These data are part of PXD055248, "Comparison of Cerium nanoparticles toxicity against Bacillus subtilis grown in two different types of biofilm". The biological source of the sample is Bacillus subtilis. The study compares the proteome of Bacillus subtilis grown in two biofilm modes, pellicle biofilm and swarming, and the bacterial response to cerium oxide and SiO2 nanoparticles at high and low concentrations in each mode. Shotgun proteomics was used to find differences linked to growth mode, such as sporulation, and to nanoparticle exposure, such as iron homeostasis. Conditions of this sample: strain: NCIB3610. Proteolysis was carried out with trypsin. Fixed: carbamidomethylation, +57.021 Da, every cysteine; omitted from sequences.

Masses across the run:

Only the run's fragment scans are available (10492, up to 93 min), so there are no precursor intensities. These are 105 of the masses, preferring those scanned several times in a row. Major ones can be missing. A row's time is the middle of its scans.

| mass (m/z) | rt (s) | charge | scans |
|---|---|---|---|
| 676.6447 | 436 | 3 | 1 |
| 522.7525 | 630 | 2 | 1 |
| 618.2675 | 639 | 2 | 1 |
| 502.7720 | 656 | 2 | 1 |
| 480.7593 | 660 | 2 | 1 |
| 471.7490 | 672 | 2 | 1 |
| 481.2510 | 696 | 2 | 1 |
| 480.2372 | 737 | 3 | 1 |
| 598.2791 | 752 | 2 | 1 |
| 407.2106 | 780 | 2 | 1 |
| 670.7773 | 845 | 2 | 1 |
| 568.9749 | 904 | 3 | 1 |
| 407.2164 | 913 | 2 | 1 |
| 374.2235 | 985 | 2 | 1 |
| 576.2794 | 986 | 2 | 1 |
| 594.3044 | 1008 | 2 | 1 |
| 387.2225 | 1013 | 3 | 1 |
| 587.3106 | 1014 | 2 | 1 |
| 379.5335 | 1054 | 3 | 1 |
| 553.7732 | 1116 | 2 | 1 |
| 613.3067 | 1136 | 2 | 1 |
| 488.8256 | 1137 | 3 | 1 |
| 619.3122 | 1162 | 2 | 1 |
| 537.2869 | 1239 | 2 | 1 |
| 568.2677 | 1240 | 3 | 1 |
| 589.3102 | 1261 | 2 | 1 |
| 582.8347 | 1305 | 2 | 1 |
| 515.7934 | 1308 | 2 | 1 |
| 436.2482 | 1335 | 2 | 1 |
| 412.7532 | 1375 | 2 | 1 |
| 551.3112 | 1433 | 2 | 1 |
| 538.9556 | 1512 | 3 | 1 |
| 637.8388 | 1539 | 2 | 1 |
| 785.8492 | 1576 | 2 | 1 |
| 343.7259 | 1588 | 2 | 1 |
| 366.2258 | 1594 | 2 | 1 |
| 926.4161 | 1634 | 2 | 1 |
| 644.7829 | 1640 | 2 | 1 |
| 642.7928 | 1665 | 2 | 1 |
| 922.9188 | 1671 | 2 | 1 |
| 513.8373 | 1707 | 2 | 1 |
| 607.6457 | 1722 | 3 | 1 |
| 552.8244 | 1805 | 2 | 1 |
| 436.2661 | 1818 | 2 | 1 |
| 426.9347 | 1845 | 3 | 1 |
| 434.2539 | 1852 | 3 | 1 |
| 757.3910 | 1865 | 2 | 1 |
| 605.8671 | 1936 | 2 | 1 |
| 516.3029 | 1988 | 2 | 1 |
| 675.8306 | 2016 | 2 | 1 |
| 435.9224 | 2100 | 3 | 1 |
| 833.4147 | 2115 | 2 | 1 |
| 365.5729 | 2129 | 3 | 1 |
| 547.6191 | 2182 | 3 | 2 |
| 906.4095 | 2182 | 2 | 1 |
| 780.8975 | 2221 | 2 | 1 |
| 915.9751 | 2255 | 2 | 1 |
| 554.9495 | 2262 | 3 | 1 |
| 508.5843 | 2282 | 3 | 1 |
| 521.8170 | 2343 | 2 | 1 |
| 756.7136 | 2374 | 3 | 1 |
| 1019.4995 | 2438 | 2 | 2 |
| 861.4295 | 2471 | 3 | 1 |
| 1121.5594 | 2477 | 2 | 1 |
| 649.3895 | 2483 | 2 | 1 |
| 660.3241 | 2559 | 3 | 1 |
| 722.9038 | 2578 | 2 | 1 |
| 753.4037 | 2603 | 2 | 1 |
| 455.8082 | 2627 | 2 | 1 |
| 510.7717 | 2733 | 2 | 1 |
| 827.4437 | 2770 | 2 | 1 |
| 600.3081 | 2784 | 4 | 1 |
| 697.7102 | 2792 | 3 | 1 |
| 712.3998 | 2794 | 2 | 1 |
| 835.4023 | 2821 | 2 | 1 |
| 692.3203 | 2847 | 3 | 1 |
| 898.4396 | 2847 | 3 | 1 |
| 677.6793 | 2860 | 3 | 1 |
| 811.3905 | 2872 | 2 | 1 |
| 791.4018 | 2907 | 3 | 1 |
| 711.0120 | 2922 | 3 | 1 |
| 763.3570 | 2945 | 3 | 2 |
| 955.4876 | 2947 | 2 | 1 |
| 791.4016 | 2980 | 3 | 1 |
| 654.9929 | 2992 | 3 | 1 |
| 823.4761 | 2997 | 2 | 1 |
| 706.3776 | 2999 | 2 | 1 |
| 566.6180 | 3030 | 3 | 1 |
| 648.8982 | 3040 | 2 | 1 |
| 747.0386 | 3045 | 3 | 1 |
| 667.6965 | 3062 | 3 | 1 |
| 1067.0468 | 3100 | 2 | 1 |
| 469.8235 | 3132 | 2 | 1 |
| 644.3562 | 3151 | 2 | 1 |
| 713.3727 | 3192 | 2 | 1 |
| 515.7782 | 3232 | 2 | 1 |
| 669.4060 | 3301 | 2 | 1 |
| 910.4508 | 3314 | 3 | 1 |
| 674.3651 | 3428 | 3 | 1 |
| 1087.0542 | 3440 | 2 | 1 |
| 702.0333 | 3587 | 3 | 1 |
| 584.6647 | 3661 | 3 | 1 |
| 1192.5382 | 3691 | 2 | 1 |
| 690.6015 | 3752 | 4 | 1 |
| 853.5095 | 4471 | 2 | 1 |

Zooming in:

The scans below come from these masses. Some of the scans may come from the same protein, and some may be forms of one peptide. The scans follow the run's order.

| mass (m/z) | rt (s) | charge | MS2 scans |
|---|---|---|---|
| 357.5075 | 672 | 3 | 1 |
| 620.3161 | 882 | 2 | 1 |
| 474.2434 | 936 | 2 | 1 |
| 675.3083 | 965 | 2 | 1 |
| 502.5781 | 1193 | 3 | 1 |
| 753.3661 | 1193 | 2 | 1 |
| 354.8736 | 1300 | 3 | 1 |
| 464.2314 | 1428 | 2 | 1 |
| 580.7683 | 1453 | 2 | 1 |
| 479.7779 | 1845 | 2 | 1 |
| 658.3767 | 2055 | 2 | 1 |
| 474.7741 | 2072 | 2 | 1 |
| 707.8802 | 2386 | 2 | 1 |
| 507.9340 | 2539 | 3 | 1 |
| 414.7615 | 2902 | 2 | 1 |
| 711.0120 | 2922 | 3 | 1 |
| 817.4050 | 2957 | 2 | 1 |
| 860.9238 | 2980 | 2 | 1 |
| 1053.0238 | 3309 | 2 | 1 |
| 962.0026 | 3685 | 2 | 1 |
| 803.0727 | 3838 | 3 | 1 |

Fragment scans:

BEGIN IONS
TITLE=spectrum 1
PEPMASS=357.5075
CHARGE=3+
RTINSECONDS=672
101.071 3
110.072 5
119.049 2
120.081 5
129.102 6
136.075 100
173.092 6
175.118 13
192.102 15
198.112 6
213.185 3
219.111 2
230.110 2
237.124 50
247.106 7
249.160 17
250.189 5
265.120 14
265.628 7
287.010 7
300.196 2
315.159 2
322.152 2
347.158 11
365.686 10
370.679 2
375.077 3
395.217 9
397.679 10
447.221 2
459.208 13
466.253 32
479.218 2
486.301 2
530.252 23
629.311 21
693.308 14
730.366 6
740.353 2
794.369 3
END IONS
Proposed sequence: LYTYAHM(ox)R, very high
Matched peaks: immonium H 110.072; immonium Y 136.075; y1+ 175.118; y3-CH4SO++ 198.112; y3++ 230.110; a2+ 249.160; y4++ 265.628; y5-CH4SO++ 315.159; y2+ 322.152; y5++ 347.158; y6-CH4SO++ 365.686; y3-CH4SO+ 395.217; y6++ 397.679; y3+ 459.208; y4-CH4SO+ 466.253; y7++ 479.218; y4+ 530.252; y5-CH4SO+ 629.311; y5+ 693.308; y6-CH4SO+ 730.366; y6+ 794.369

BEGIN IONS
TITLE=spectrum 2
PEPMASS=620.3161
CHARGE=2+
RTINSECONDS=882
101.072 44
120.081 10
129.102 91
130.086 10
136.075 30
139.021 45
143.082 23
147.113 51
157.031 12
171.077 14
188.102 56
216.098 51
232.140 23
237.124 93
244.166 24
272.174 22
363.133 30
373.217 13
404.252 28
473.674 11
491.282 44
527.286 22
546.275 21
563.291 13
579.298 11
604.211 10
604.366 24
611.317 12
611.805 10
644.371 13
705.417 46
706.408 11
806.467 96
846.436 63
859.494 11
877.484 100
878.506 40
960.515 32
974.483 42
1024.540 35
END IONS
Proposed sequence: NTM(ox)ATTLSGTVK, very high
Matched peaks: y1-H2O+ 129.102; y1-NH3+ 130.086; y1+ 147.113; a2+ 188.102; b2+ 216.098; b3+ 363.133; y4+ 404.252; y5+ 491.282; y11++ 563.291; y6+ 604.366; precursor-H2O++ 611.317; precursor-NH3++ 611.805; y7+ 705.417; y8+ 806.467; y9-H2O+ 859.494; y9+ 877.484; y10+ 1024.540

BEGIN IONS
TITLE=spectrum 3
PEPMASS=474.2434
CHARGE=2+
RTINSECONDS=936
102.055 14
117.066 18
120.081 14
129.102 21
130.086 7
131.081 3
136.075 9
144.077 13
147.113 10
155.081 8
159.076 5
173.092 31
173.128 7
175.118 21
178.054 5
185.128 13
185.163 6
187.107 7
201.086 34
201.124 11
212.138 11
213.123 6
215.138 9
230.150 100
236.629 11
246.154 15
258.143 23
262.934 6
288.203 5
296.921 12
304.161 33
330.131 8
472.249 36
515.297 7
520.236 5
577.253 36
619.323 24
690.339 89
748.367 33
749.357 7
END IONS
Proposed sequence: TAGASNEAVK, very low
Matched peaks: immonium E 102.055; y1-H2O+ 129.102; y1-NH3+ 130.086; y1+ 147.113; b2-H2O+ 155.081; b2+ 173.092
Probably mixed in: AEEFPEAR, 2+, precursor 474.72. Ions: y1+ 175.118; b2+ 201.086; y2+ 246.154; b3+ 330.131; y4+ 472.249; y5+ 619.323; y6+ 748.367

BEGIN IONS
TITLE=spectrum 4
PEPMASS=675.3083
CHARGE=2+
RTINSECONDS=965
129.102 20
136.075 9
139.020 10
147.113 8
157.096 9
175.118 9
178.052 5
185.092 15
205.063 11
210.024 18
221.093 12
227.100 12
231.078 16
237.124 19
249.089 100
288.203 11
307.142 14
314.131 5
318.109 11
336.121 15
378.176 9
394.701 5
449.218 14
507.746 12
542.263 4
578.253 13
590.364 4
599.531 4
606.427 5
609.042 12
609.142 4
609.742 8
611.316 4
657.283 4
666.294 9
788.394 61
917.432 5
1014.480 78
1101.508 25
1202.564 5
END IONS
Proposed sequence: M(ox)TSPEPIEAACK, very high
Matched peaks: y1-H2O+ 129.102; y1+ 147.113; b2-CH4SO+ 185.092; a2+ 221.093; int PE 227.100; b2-H2O+ 231.078; b2+ 249.089; y2+ 307.142; int SPE 314.131; b3-H2O+ 318.109; b3+ 336.121; y3+ 378.176; y7++ 394.701; y4+ 449.218; y9++ 507.746; y10-H2O++ 542.263; y5+ 578.253; precursor-H2O++ 666.294; y7+ 788.394; y8+ 917.432; y9+ 1014.480; y10+ 1101.508; y11+ 1202.564

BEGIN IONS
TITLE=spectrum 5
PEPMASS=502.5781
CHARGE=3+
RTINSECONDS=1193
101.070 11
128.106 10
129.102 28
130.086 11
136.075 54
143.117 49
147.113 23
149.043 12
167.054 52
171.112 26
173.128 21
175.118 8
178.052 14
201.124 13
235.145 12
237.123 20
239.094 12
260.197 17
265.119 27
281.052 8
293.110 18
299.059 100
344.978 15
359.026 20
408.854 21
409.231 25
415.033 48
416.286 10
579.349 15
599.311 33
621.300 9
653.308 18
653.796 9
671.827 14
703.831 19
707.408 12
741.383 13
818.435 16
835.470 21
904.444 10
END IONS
Proposed sequence: VTYEEAKDYM(ox)LK, high
Matched peaks: y1-H2O+ 129.102; y1-NH3+ 130.086; immonium Y 136.075; y1+ 147.113; a2+ 173.128; b2+ 201.124; y2+ 260.197; y10++ 653.308; y11-CH4SO++ 671.827; y11++ 703.831

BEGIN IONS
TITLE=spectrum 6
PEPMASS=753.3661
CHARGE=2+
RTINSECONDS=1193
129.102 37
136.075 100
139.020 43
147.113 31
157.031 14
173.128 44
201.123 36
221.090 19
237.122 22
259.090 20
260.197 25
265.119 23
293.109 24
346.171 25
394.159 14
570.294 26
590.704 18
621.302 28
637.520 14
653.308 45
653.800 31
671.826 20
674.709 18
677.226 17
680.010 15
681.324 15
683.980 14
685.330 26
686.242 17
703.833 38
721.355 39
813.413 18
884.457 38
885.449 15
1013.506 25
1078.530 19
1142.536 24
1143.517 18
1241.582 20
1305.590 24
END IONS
The same neutral mass as scan 5, in a different charge state and at about the same time. Recurring here: scan 5's b2+, y1+, y2+, y10++ and y11++.
Proposed sequence: VTYEEAKDYM(ox)LK, very high
Matched peaks: y1-H2O+ 129.102; immonium Y 136.075; y1+ 147.113; a2+ 173.128; b2+ 201.123; int TY-CO 237.122; y2+ 260.197; int TY 265.119; b3-H2O+ 346.171; int TYE 394.159; y4+ 570.294; y10-CH4SO++ 621.302; y10++ 653.308; y5+ 685.330; y11++ 703.833; y6+ 813.413; y7+ 884.457; y8+ 1013.506; y9+ 1142.536; y10+ 1305.590

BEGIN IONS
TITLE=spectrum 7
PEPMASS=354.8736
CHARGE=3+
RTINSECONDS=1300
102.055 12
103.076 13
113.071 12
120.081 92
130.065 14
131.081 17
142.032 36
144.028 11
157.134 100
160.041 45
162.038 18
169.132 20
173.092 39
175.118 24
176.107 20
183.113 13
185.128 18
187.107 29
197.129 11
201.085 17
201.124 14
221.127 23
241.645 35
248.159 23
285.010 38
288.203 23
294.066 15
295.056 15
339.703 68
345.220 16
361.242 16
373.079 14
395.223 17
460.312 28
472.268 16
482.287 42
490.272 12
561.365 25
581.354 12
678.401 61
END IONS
Proposed sequence: AIAEPVHIGR, very high
Matched peaks: immonium E 102.055; a2+ 157.134; y1+ 175.118; b2+ 185.128; y4++ 241.645; y6++ 339.703; y3+ 345.220; y7-H2O++ 395.223; y4+ 482.287; y5+ 581.354; y6+ 678.401

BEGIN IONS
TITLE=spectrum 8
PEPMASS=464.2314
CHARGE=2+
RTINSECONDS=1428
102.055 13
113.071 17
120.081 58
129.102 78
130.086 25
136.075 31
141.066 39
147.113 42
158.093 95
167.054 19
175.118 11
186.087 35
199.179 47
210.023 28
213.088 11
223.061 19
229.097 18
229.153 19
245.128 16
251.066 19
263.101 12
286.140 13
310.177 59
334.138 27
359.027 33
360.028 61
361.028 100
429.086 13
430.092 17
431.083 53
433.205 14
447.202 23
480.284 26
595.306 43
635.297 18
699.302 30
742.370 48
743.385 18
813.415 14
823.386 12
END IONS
Proposed sequence: NAFDAVYK, very high
Matched peaks: immonium F 120.081; y1-H2O+ 129.102; y1-NH3+ 130.086; immonium Y 136.075; y1+ 147.113; a2+ 158.093; b2+ 186.087; int DAV 286.140; y2+ 310.177; int AFD 334.138; y4+ 480.284; y5+ 595.306; y6+ 742.370; y7+ 813.415

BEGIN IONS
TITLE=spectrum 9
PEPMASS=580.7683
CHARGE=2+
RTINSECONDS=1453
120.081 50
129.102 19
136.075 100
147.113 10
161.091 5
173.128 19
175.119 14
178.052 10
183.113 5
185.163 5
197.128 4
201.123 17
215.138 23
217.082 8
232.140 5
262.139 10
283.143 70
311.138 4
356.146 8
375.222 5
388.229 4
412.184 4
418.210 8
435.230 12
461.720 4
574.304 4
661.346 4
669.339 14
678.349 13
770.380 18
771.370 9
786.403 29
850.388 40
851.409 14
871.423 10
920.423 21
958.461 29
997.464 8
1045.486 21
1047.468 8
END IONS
Proposed sequence: YFGDGM(ox)VIDK, very high
Matched peaks: immonium F 120.081; y1-H2O+ 129.102; immonium Y 136.075; y1+ 147.113; y2+ 262.139; a2+ 283.143; b2+ 311.138; y3+ 375.222; y6+ 678.349; y8+ 850.388; y9+ 997.464
Probably mixed in: ISSTTSFPYR, 2+, precursor 579.79. Ions: y1+ 175.119; b2+ 201.123; y5+ 669.339; y6+ 770.380; y7+ 871.423; y8+ 958.461; y9+ 1045.486

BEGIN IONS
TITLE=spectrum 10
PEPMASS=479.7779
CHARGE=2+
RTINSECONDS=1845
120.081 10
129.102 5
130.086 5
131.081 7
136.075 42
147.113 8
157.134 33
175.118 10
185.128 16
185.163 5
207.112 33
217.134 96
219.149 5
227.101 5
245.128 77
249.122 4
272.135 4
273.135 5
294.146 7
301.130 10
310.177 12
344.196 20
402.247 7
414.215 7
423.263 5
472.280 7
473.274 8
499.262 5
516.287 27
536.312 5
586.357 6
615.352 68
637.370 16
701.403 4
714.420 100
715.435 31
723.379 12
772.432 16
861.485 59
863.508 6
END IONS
Proposed sequence: PFVVNINR, high
Matched peaks: immonium F 120.081; y1+ 175.118; a2+ 217.134; b2+ 245.128; y2-NH3+ 272.135; b3+ 344.196; y3+ 402.247; y4-NH3+ 499.262; y4+ 516.287; y5+ 615.352; y6+ 714.420; y7+ 861.485

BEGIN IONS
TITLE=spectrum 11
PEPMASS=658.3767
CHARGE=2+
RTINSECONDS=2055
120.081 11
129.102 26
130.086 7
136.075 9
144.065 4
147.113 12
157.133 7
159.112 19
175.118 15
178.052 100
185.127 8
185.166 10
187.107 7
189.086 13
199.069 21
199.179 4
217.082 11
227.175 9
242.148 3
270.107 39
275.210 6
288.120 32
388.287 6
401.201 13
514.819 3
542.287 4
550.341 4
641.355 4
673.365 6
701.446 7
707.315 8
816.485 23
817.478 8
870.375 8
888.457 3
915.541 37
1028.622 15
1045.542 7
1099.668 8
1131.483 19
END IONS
Proposed sequence: DTALVDEALLKK, very high
Matched peaks: y1-H2O+ 129.102; y1-NH3+ 130.086; y1+ 147.113; int AL-CO 157.133; int AL 185.127; a2+ 189.086; b2-H2O+ 199.069; int LL-CO 199.179; b2+ 217.082; int LL 227.175; b3-H2O+ 270.107; y2+ 275.210; b3+ 288.120; y3+ 388.287; b4+ 401.201; y9++ 514.819; y10++ 550.341; y6+ 701.446; y7+ 816.485; y8+ 915.541; y9+ 1028.622; y10+ 1099.668

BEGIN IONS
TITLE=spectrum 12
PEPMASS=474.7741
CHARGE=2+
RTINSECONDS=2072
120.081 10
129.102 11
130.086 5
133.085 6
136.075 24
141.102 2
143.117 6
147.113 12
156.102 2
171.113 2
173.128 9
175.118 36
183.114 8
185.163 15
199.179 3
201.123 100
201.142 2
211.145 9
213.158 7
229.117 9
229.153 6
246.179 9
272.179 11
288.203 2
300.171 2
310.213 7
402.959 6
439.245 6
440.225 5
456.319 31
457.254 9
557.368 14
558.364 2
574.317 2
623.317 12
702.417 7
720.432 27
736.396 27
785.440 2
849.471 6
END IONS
Proposed sequence: DLYTPLVK, very high
Matched peaks: y1-H2O+ 129.102; y1-NH3+ 130.086; immonium Y 136.075; y1+ 147.113; int LV-CO 185.163; a2+ 201.123; int PL 211.145; int LV 213.158; b2+ 229.117; y2-NH3+ 229.153; y2+ 246.179; int PLV 310.213; y4+ 456.319; y5+ 557.368; y6-H2O+ 702.417; y6+ 720.432

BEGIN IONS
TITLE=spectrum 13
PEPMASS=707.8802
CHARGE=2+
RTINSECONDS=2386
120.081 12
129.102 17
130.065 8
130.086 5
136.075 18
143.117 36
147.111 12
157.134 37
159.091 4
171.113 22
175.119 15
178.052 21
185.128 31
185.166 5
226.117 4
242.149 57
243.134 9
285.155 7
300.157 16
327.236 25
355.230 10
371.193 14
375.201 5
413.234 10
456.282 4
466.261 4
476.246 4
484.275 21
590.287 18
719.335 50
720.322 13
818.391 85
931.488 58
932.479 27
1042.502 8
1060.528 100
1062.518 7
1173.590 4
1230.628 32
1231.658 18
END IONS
Proposed sequence: ALGIEIVENTAER, very high
Matched peaks: int LG-CO 143.117; a2+ 157.134; int LG 171.113; y1+ 175.119; b2+ 185.128; b3+ 242.149; int IE 243.134; int GIE 300.157; a4+ 327.236; b4+ 355.230; y3+ 375.201; a5+ 456.282; b5-H2O+ 466.261; y4+ 476.246; b5+ 484.275; y5+ 590.287; y6+ 719.335; y7+ 818.391; y8+ 931.488; y9-H2O+ 1042.502; y9+ 1060.528; y10+ 1173.590; y11+ 1230.628

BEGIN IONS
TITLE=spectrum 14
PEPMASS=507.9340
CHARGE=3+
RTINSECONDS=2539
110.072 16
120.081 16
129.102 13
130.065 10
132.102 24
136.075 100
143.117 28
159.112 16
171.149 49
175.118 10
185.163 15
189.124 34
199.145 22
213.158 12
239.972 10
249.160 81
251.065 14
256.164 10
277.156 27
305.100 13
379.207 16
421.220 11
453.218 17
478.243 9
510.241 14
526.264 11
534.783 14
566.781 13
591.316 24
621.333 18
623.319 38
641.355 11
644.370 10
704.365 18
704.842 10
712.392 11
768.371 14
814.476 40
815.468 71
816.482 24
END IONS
Proposed sequence: LYILNHM(ox)LEGFR, very high
Matched peaks: immonium H 110.072; immonium F 120.081; immonium Y 136.075; y1+ 175.118; a2+ 249.160; b2+ 277.156; y3+ 379.207; y7-CH4SO++ 421.220; y7++ 453.218; y8++ 510.241; y9-CH4SO++ 534.783; y9++ 566.781; y5+ 621.333; y10++ 623.319; y11++ 704.842; y6+ 768.371

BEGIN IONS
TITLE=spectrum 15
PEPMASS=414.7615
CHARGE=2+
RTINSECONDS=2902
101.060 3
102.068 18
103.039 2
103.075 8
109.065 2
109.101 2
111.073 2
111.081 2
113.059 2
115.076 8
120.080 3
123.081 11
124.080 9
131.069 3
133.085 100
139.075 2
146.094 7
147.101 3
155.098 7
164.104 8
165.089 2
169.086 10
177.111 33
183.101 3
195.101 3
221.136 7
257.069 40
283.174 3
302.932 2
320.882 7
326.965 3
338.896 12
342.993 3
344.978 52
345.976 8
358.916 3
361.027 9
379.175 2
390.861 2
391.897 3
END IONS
Proposed sequence: none found

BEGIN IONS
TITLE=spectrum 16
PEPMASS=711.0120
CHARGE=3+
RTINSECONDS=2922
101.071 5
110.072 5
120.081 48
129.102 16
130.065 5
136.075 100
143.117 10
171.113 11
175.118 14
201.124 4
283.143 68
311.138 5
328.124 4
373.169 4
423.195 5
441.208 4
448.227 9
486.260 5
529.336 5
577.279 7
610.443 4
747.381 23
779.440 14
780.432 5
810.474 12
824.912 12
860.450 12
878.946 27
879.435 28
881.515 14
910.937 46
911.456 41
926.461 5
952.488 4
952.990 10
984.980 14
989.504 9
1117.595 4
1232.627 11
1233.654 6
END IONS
Against scan 9, the neutral mass is about 970.49 Da heavier. The peaks in common include scan 9's b2+. Shifted by that mass: that scan's y1+ to 1117.595 (y9+ here), y2+ to 1232.627 (y10+ here).
Proposed sequence: YFGDGM(ox)VIDKEIGLEWSR, very high
Matched peaks: immonium F 120.081; immonium Y 136.075; int IG-CO 143.117; int IG 171.113; y1+ 175.118; a2+ 283.143; b2+ 311.138; int DKE 373.169; y3+ 448.227; y8-H2O++ 486.260; y4+ 577.279; y6+ 747.381; y14++ 824.912; y7+ 860.450; y16-CH4SO++ 878.946; y16++ 910.937; y8+ 989.504; y9+ 1117.595; y10+ 1232.627

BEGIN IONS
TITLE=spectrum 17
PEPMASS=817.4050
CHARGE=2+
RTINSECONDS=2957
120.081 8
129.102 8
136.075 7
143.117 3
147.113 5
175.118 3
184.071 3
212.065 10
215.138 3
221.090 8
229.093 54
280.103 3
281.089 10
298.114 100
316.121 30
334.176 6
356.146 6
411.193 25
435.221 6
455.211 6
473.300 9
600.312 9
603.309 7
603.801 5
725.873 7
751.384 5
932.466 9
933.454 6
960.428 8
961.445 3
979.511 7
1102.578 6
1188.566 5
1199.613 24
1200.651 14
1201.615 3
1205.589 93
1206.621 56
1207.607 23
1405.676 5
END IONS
Proposed sequence: NNSIPEEVYDNLVK, very high
Matched peaks: y1-H2O+ 129.102; immonium Y 136.075; y1+ 147.113; b2-NH3+ 212.065; b2+ 229.093; b3-H2O+ 298.114; b3+ 316.121; int PEE 356.146; b4-H2O+ 411.193; int PEEV 455.211; y4+ 473.300; y10++ 603.309; y6+ 751.384; y8+ 979.511; y10-NH3+ 1188.566; y10+ 1205.589

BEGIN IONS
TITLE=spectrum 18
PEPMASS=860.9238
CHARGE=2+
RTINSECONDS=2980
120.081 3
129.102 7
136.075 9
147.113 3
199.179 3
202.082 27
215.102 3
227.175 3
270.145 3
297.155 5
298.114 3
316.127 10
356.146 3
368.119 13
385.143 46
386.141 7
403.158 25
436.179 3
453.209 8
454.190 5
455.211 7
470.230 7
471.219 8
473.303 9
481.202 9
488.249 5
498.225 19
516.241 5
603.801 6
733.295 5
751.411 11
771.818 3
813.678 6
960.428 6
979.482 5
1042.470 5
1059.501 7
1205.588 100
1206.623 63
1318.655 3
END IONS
Relative to scan 17, this peptide measures about 87.04 Da heavier. Shared peaks include that scan's y1+, y4+ and y10+. Shifted by that mass: that scan's b2+ to 316.127 (b3+ here), b3+ to 403.158 (b4+ here).
Proposed sequence: SNNSIPEEVYDNLVK, very high
Matched peaks: y1-H2O+ 129.102; immonium Y 136.075; y1+ 147.113; b2+ 202.082; b3-H2O+ 298.114; b3+ 316.127; int PEE 356.146; b4-H2O+ 385.143; b4+ 403.158; int PEEV 455.211; y4+ 473.303; a5+ 488.249; b5-H2O+ 498.225; b5+ 516.241; y6+ 751.411; y10+ 1205.588

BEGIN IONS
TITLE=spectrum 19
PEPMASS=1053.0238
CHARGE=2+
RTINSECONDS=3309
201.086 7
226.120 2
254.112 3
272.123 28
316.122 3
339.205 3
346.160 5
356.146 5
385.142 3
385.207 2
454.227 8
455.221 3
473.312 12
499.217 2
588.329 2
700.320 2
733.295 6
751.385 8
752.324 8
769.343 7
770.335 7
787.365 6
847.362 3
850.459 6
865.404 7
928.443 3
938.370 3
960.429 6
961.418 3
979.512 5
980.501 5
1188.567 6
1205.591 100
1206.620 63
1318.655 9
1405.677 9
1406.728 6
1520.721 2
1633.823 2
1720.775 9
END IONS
Compared with scan 18, this peptide measures about 384.20 Da heavier. The peaks in common include scan 18's y4+ and y10+. Shifted by that mass: scan 18's b3+ to 700.320 (b7+ here), b4+ to 787.365 (b8+ here).
Proposed sequence: EAALSNNSIPEEVYDNLVK, very high
Matched peaks: b2+ 201.086; b3-H2O+ 254.112; b3+ 272.123; int SNN 316.122; int PEE 356.146; b4+ 385.207; b5-H2O+ 454.227; y4+ 473.312; y5+ 588.329; b7+ 700.320; int PEEVYD 733.295; y6+ 751.385; b8-H2O+ 769.343; b8-NH3+ 770.335; b8+ 787.365; y7+ 850.459; y8+ 979.512; y10-NH3+ 1188.567; y10+ 1205.591; y14+ 1633.823

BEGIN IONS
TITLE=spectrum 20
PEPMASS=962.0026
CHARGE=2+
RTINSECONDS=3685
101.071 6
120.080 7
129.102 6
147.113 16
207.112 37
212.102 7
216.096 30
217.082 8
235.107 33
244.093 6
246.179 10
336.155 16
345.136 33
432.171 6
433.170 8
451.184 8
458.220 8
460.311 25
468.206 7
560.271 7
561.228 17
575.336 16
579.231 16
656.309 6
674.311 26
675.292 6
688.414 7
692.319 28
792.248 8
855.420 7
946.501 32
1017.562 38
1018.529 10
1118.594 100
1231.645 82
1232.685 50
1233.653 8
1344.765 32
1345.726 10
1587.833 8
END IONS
Proposed sequence: SFTDQLLTAEEIDTLVK, very high
Matched peaks: immonium Q 101.071; immonium F 120.080; y1-H2O+ 129.102; y1+ 147.113; a2+ 207.112; int DQ-CO 216.096; int TD 217.082; b2+ 235.107; int DQ 244.093; y2+ 246.179; b3+ 336.155; b4-H2O+ 433.170; b4+ 451.184; int TDQL 458.220; y4+ 460.311; b5-H2O+ 561.228; y5+ 575.336; b5+ 579.231; b6-H2O+ 674.311; b6-NH3+ 675.292; y6+ 688.414; b6+ 692.319; y8+ 946.501; y9+ 1017.562; y10+ 1118.594; y12+ 1344.765; y14+ 1587.833

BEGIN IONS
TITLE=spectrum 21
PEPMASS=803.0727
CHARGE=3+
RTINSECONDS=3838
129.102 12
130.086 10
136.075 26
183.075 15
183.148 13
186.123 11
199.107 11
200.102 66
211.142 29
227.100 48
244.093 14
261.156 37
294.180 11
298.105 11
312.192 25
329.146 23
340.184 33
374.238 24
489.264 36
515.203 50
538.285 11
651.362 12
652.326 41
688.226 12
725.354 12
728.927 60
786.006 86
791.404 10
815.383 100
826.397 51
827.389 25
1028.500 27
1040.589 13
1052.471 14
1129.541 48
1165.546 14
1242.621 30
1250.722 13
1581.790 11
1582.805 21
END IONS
Proposed sequence: AQEGEPLTPELLTNVYYDLNK, very high
Matched peaks: y1-H2O+ 129.102; y1-NH3+ 130.086; immonium Y 136.075; b2-NH3+ 183.075; int PL-CO 183.148; int TP 199.107; b2+ 200.102; int PL 211.142; int EP 227.100; y2+ 261.156; int PLT-H2O 294.180; int PLT 312.192; b3+ 329.146; int EPL 340.184; y3+ 374.238; y4+ 489.264; b5+ 515.203; int PLTPE 538.285; y5+ 652.326; b7+ 725.354; y13++ 791.404; y6+ 815.383; b8+ 826.397; y8+ 1028.500; b10+ 1052.471; y9+ 1129.541; b11+ 1165.546; y10+ 1242.621; y13+ 1581.790

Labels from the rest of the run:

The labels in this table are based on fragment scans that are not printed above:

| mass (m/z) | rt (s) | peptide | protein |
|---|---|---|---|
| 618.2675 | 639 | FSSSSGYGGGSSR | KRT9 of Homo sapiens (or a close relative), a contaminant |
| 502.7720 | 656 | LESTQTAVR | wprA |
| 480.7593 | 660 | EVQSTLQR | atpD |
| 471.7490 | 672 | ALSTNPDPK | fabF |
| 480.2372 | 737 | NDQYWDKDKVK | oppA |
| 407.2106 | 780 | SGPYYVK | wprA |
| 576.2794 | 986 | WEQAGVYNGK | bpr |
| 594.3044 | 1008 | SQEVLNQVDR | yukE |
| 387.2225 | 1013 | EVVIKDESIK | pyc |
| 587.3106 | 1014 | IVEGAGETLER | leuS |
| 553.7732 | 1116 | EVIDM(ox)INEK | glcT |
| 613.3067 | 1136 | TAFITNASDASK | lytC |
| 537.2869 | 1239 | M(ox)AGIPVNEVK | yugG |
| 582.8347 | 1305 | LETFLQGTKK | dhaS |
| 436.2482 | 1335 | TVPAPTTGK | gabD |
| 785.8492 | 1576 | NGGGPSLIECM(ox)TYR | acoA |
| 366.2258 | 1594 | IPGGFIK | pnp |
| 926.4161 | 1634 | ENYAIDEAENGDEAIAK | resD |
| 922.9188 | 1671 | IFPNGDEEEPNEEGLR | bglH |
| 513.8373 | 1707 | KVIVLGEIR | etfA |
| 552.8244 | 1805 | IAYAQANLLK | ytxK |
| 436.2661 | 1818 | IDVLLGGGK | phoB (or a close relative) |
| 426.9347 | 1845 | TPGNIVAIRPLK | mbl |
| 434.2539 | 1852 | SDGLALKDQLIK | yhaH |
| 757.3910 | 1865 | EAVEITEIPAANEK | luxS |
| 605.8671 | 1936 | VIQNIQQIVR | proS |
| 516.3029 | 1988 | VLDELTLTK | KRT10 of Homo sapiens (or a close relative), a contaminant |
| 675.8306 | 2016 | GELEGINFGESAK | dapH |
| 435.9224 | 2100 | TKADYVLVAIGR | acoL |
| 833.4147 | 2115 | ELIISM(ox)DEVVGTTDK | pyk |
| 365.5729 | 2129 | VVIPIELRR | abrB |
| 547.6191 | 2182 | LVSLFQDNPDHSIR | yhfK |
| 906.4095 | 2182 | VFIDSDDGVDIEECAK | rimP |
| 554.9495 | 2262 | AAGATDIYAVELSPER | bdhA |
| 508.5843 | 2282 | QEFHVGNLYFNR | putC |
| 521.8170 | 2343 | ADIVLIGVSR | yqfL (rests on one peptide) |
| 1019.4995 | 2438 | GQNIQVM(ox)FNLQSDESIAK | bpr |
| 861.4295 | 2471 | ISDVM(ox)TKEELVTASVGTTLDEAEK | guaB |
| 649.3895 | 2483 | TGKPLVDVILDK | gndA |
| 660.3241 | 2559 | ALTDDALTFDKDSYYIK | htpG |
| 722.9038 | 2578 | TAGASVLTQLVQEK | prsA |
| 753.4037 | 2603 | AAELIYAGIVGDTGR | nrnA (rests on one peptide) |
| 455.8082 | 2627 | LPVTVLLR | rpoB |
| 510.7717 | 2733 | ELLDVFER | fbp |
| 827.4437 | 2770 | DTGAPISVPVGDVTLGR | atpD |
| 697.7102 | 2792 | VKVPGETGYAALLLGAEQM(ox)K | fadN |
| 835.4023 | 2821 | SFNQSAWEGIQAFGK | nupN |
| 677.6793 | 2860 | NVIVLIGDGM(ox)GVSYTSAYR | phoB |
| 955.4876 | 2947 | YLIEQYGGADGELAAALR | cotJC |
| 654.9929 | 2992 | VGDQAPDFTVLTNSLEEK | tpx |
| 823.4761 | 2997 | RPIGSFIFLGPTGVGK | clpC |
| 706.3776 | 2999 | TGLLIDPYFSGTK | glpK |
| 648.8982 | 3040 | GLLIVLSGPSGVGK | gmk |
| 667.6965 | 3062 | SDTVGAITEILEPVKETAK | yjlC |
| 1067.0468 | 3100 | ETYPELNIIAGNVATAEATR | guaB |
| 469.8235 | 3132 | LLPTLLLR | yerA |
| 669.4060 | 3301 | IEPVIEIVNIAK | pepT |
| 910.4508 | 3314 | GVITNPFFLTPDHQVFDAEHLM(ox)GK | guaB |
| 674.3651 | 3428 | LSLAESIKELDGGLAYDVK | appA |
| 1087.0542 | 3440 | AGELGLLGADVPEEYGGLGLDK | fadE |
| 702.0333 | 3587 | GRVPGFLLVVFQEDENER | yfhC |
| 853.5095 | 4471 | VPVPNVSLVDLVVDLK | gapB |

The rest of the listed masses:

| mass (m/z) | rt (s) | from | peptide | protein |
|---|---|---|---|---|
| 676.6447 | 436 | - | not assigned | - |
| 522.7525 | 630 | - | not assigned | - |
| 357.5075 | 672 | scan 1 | LYTYAHM(ox)R | pepF |
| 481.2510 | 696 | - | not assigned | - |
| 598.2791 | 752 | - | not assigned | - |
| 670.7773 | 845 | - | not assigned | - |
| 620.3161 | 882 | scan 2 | NTM(ox)ATTLSGTVK | pepF |
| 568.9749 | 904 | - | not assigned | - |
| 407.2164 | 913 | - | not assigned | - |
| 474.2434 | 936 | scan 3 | TAGASNEAVK (only a guess) | - |
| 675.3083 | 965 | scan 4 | M(ox)TSPEPIEAACK | pepF |
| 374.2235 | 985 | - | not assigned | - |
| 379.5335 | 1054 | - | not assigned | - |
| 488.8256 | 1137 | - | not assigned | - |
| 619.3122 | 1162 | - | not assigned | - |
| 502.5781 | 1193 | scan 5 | VTYEEAKDYM(ox)LK | pepF |
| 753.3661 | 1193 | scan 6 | VTYEEAKDYM(ox)LK | pepF |
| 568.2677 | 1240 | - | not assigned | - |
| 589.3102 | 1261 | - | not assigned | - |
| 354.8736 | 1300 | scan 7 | AIAEPVHIGR | yuxO |
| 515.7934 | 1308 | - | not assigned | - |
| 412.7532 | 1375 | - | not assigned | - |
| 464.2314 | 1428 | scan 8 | NAFDAVYK | pepF |
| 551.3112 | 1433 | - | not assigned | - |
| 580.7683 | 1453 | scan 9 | YFGDGM(ox)VIDK | pepF |
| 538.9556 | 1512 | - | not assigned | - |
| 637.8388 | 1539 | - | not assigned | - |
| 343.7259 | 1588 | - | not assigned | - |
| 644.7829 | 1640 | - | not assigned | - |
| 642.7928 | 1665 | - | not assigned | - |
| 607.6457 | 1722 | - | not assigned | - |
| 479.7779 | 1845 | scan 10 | PFVVNINR | - |
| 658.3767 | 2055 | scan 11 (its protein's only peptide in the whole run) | DTALVDEALLKK | nagP (rests on one peptide) |
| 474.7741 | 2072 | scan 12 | DLYTPLVK | pepF |
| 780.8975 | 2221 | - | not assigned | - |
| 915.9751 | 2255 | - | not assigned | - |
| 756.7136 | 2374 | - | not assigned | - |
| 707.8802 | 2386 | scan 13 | ALGIEIVENTAER | yuxO |
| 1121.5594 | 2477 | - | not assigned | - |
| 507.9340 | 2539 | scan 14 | LYILNHM(ox)LEGFR | pepF |
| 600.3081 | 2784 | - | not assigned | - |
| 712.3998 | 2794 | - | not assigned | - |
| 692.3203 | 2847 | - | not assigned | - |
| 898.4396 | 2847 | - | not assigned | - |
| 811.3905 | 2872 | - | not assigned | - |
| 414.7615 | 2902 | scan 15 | not assigned | - |
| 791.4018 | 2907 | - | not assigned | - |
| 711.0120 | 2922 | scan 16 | YFGDGM(ox)VIDKEIGLEWSR | pepF |
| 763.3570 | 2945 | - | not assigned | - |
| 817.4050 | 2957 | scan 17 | NNSIPEEVYDNLVK | pepF |
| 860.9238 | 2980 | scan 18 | SNNSIPEEVYDNLVK | pepF |
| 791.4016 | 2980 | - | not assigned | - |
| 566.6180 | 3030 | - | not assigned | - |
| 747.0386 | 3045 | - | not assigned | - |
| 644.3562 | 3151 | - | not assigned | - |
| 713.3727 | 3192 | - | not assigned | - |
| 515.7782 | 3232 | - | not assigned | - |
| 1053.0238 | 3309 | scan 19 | EAALSNNSIPEEVYDNLVK | pepF |
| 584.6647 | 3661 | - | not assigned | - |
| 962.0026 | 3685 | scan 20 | SFTDQLLTAEEIDTLVK | nfrA1 |
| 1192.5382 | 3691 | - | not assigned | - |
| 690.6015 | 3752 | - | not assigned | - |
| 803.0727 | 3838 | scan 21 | AQEGEPLTPELLTNVYYDLNK | pepF |

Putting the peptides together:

- Scans 1, 2, 4, 5, 6, 8, 9, 12, 14, 16, 17, 18, 19 and 21: 13 peptides of Oligopeptidase PepF (pepF, O31605). These scans cover residues 140-147, 282-289, 296-307, 323-341, 370-377, 383-394, 509-520, 540-560, 562-579 and 640-651 of its 670 residues.
- Scans 7 and 13: 2 peptides of Putative esterase ComA2 (yuxO, P14205). These scans cover residues 10-22 and 88-97 of its 126 residues.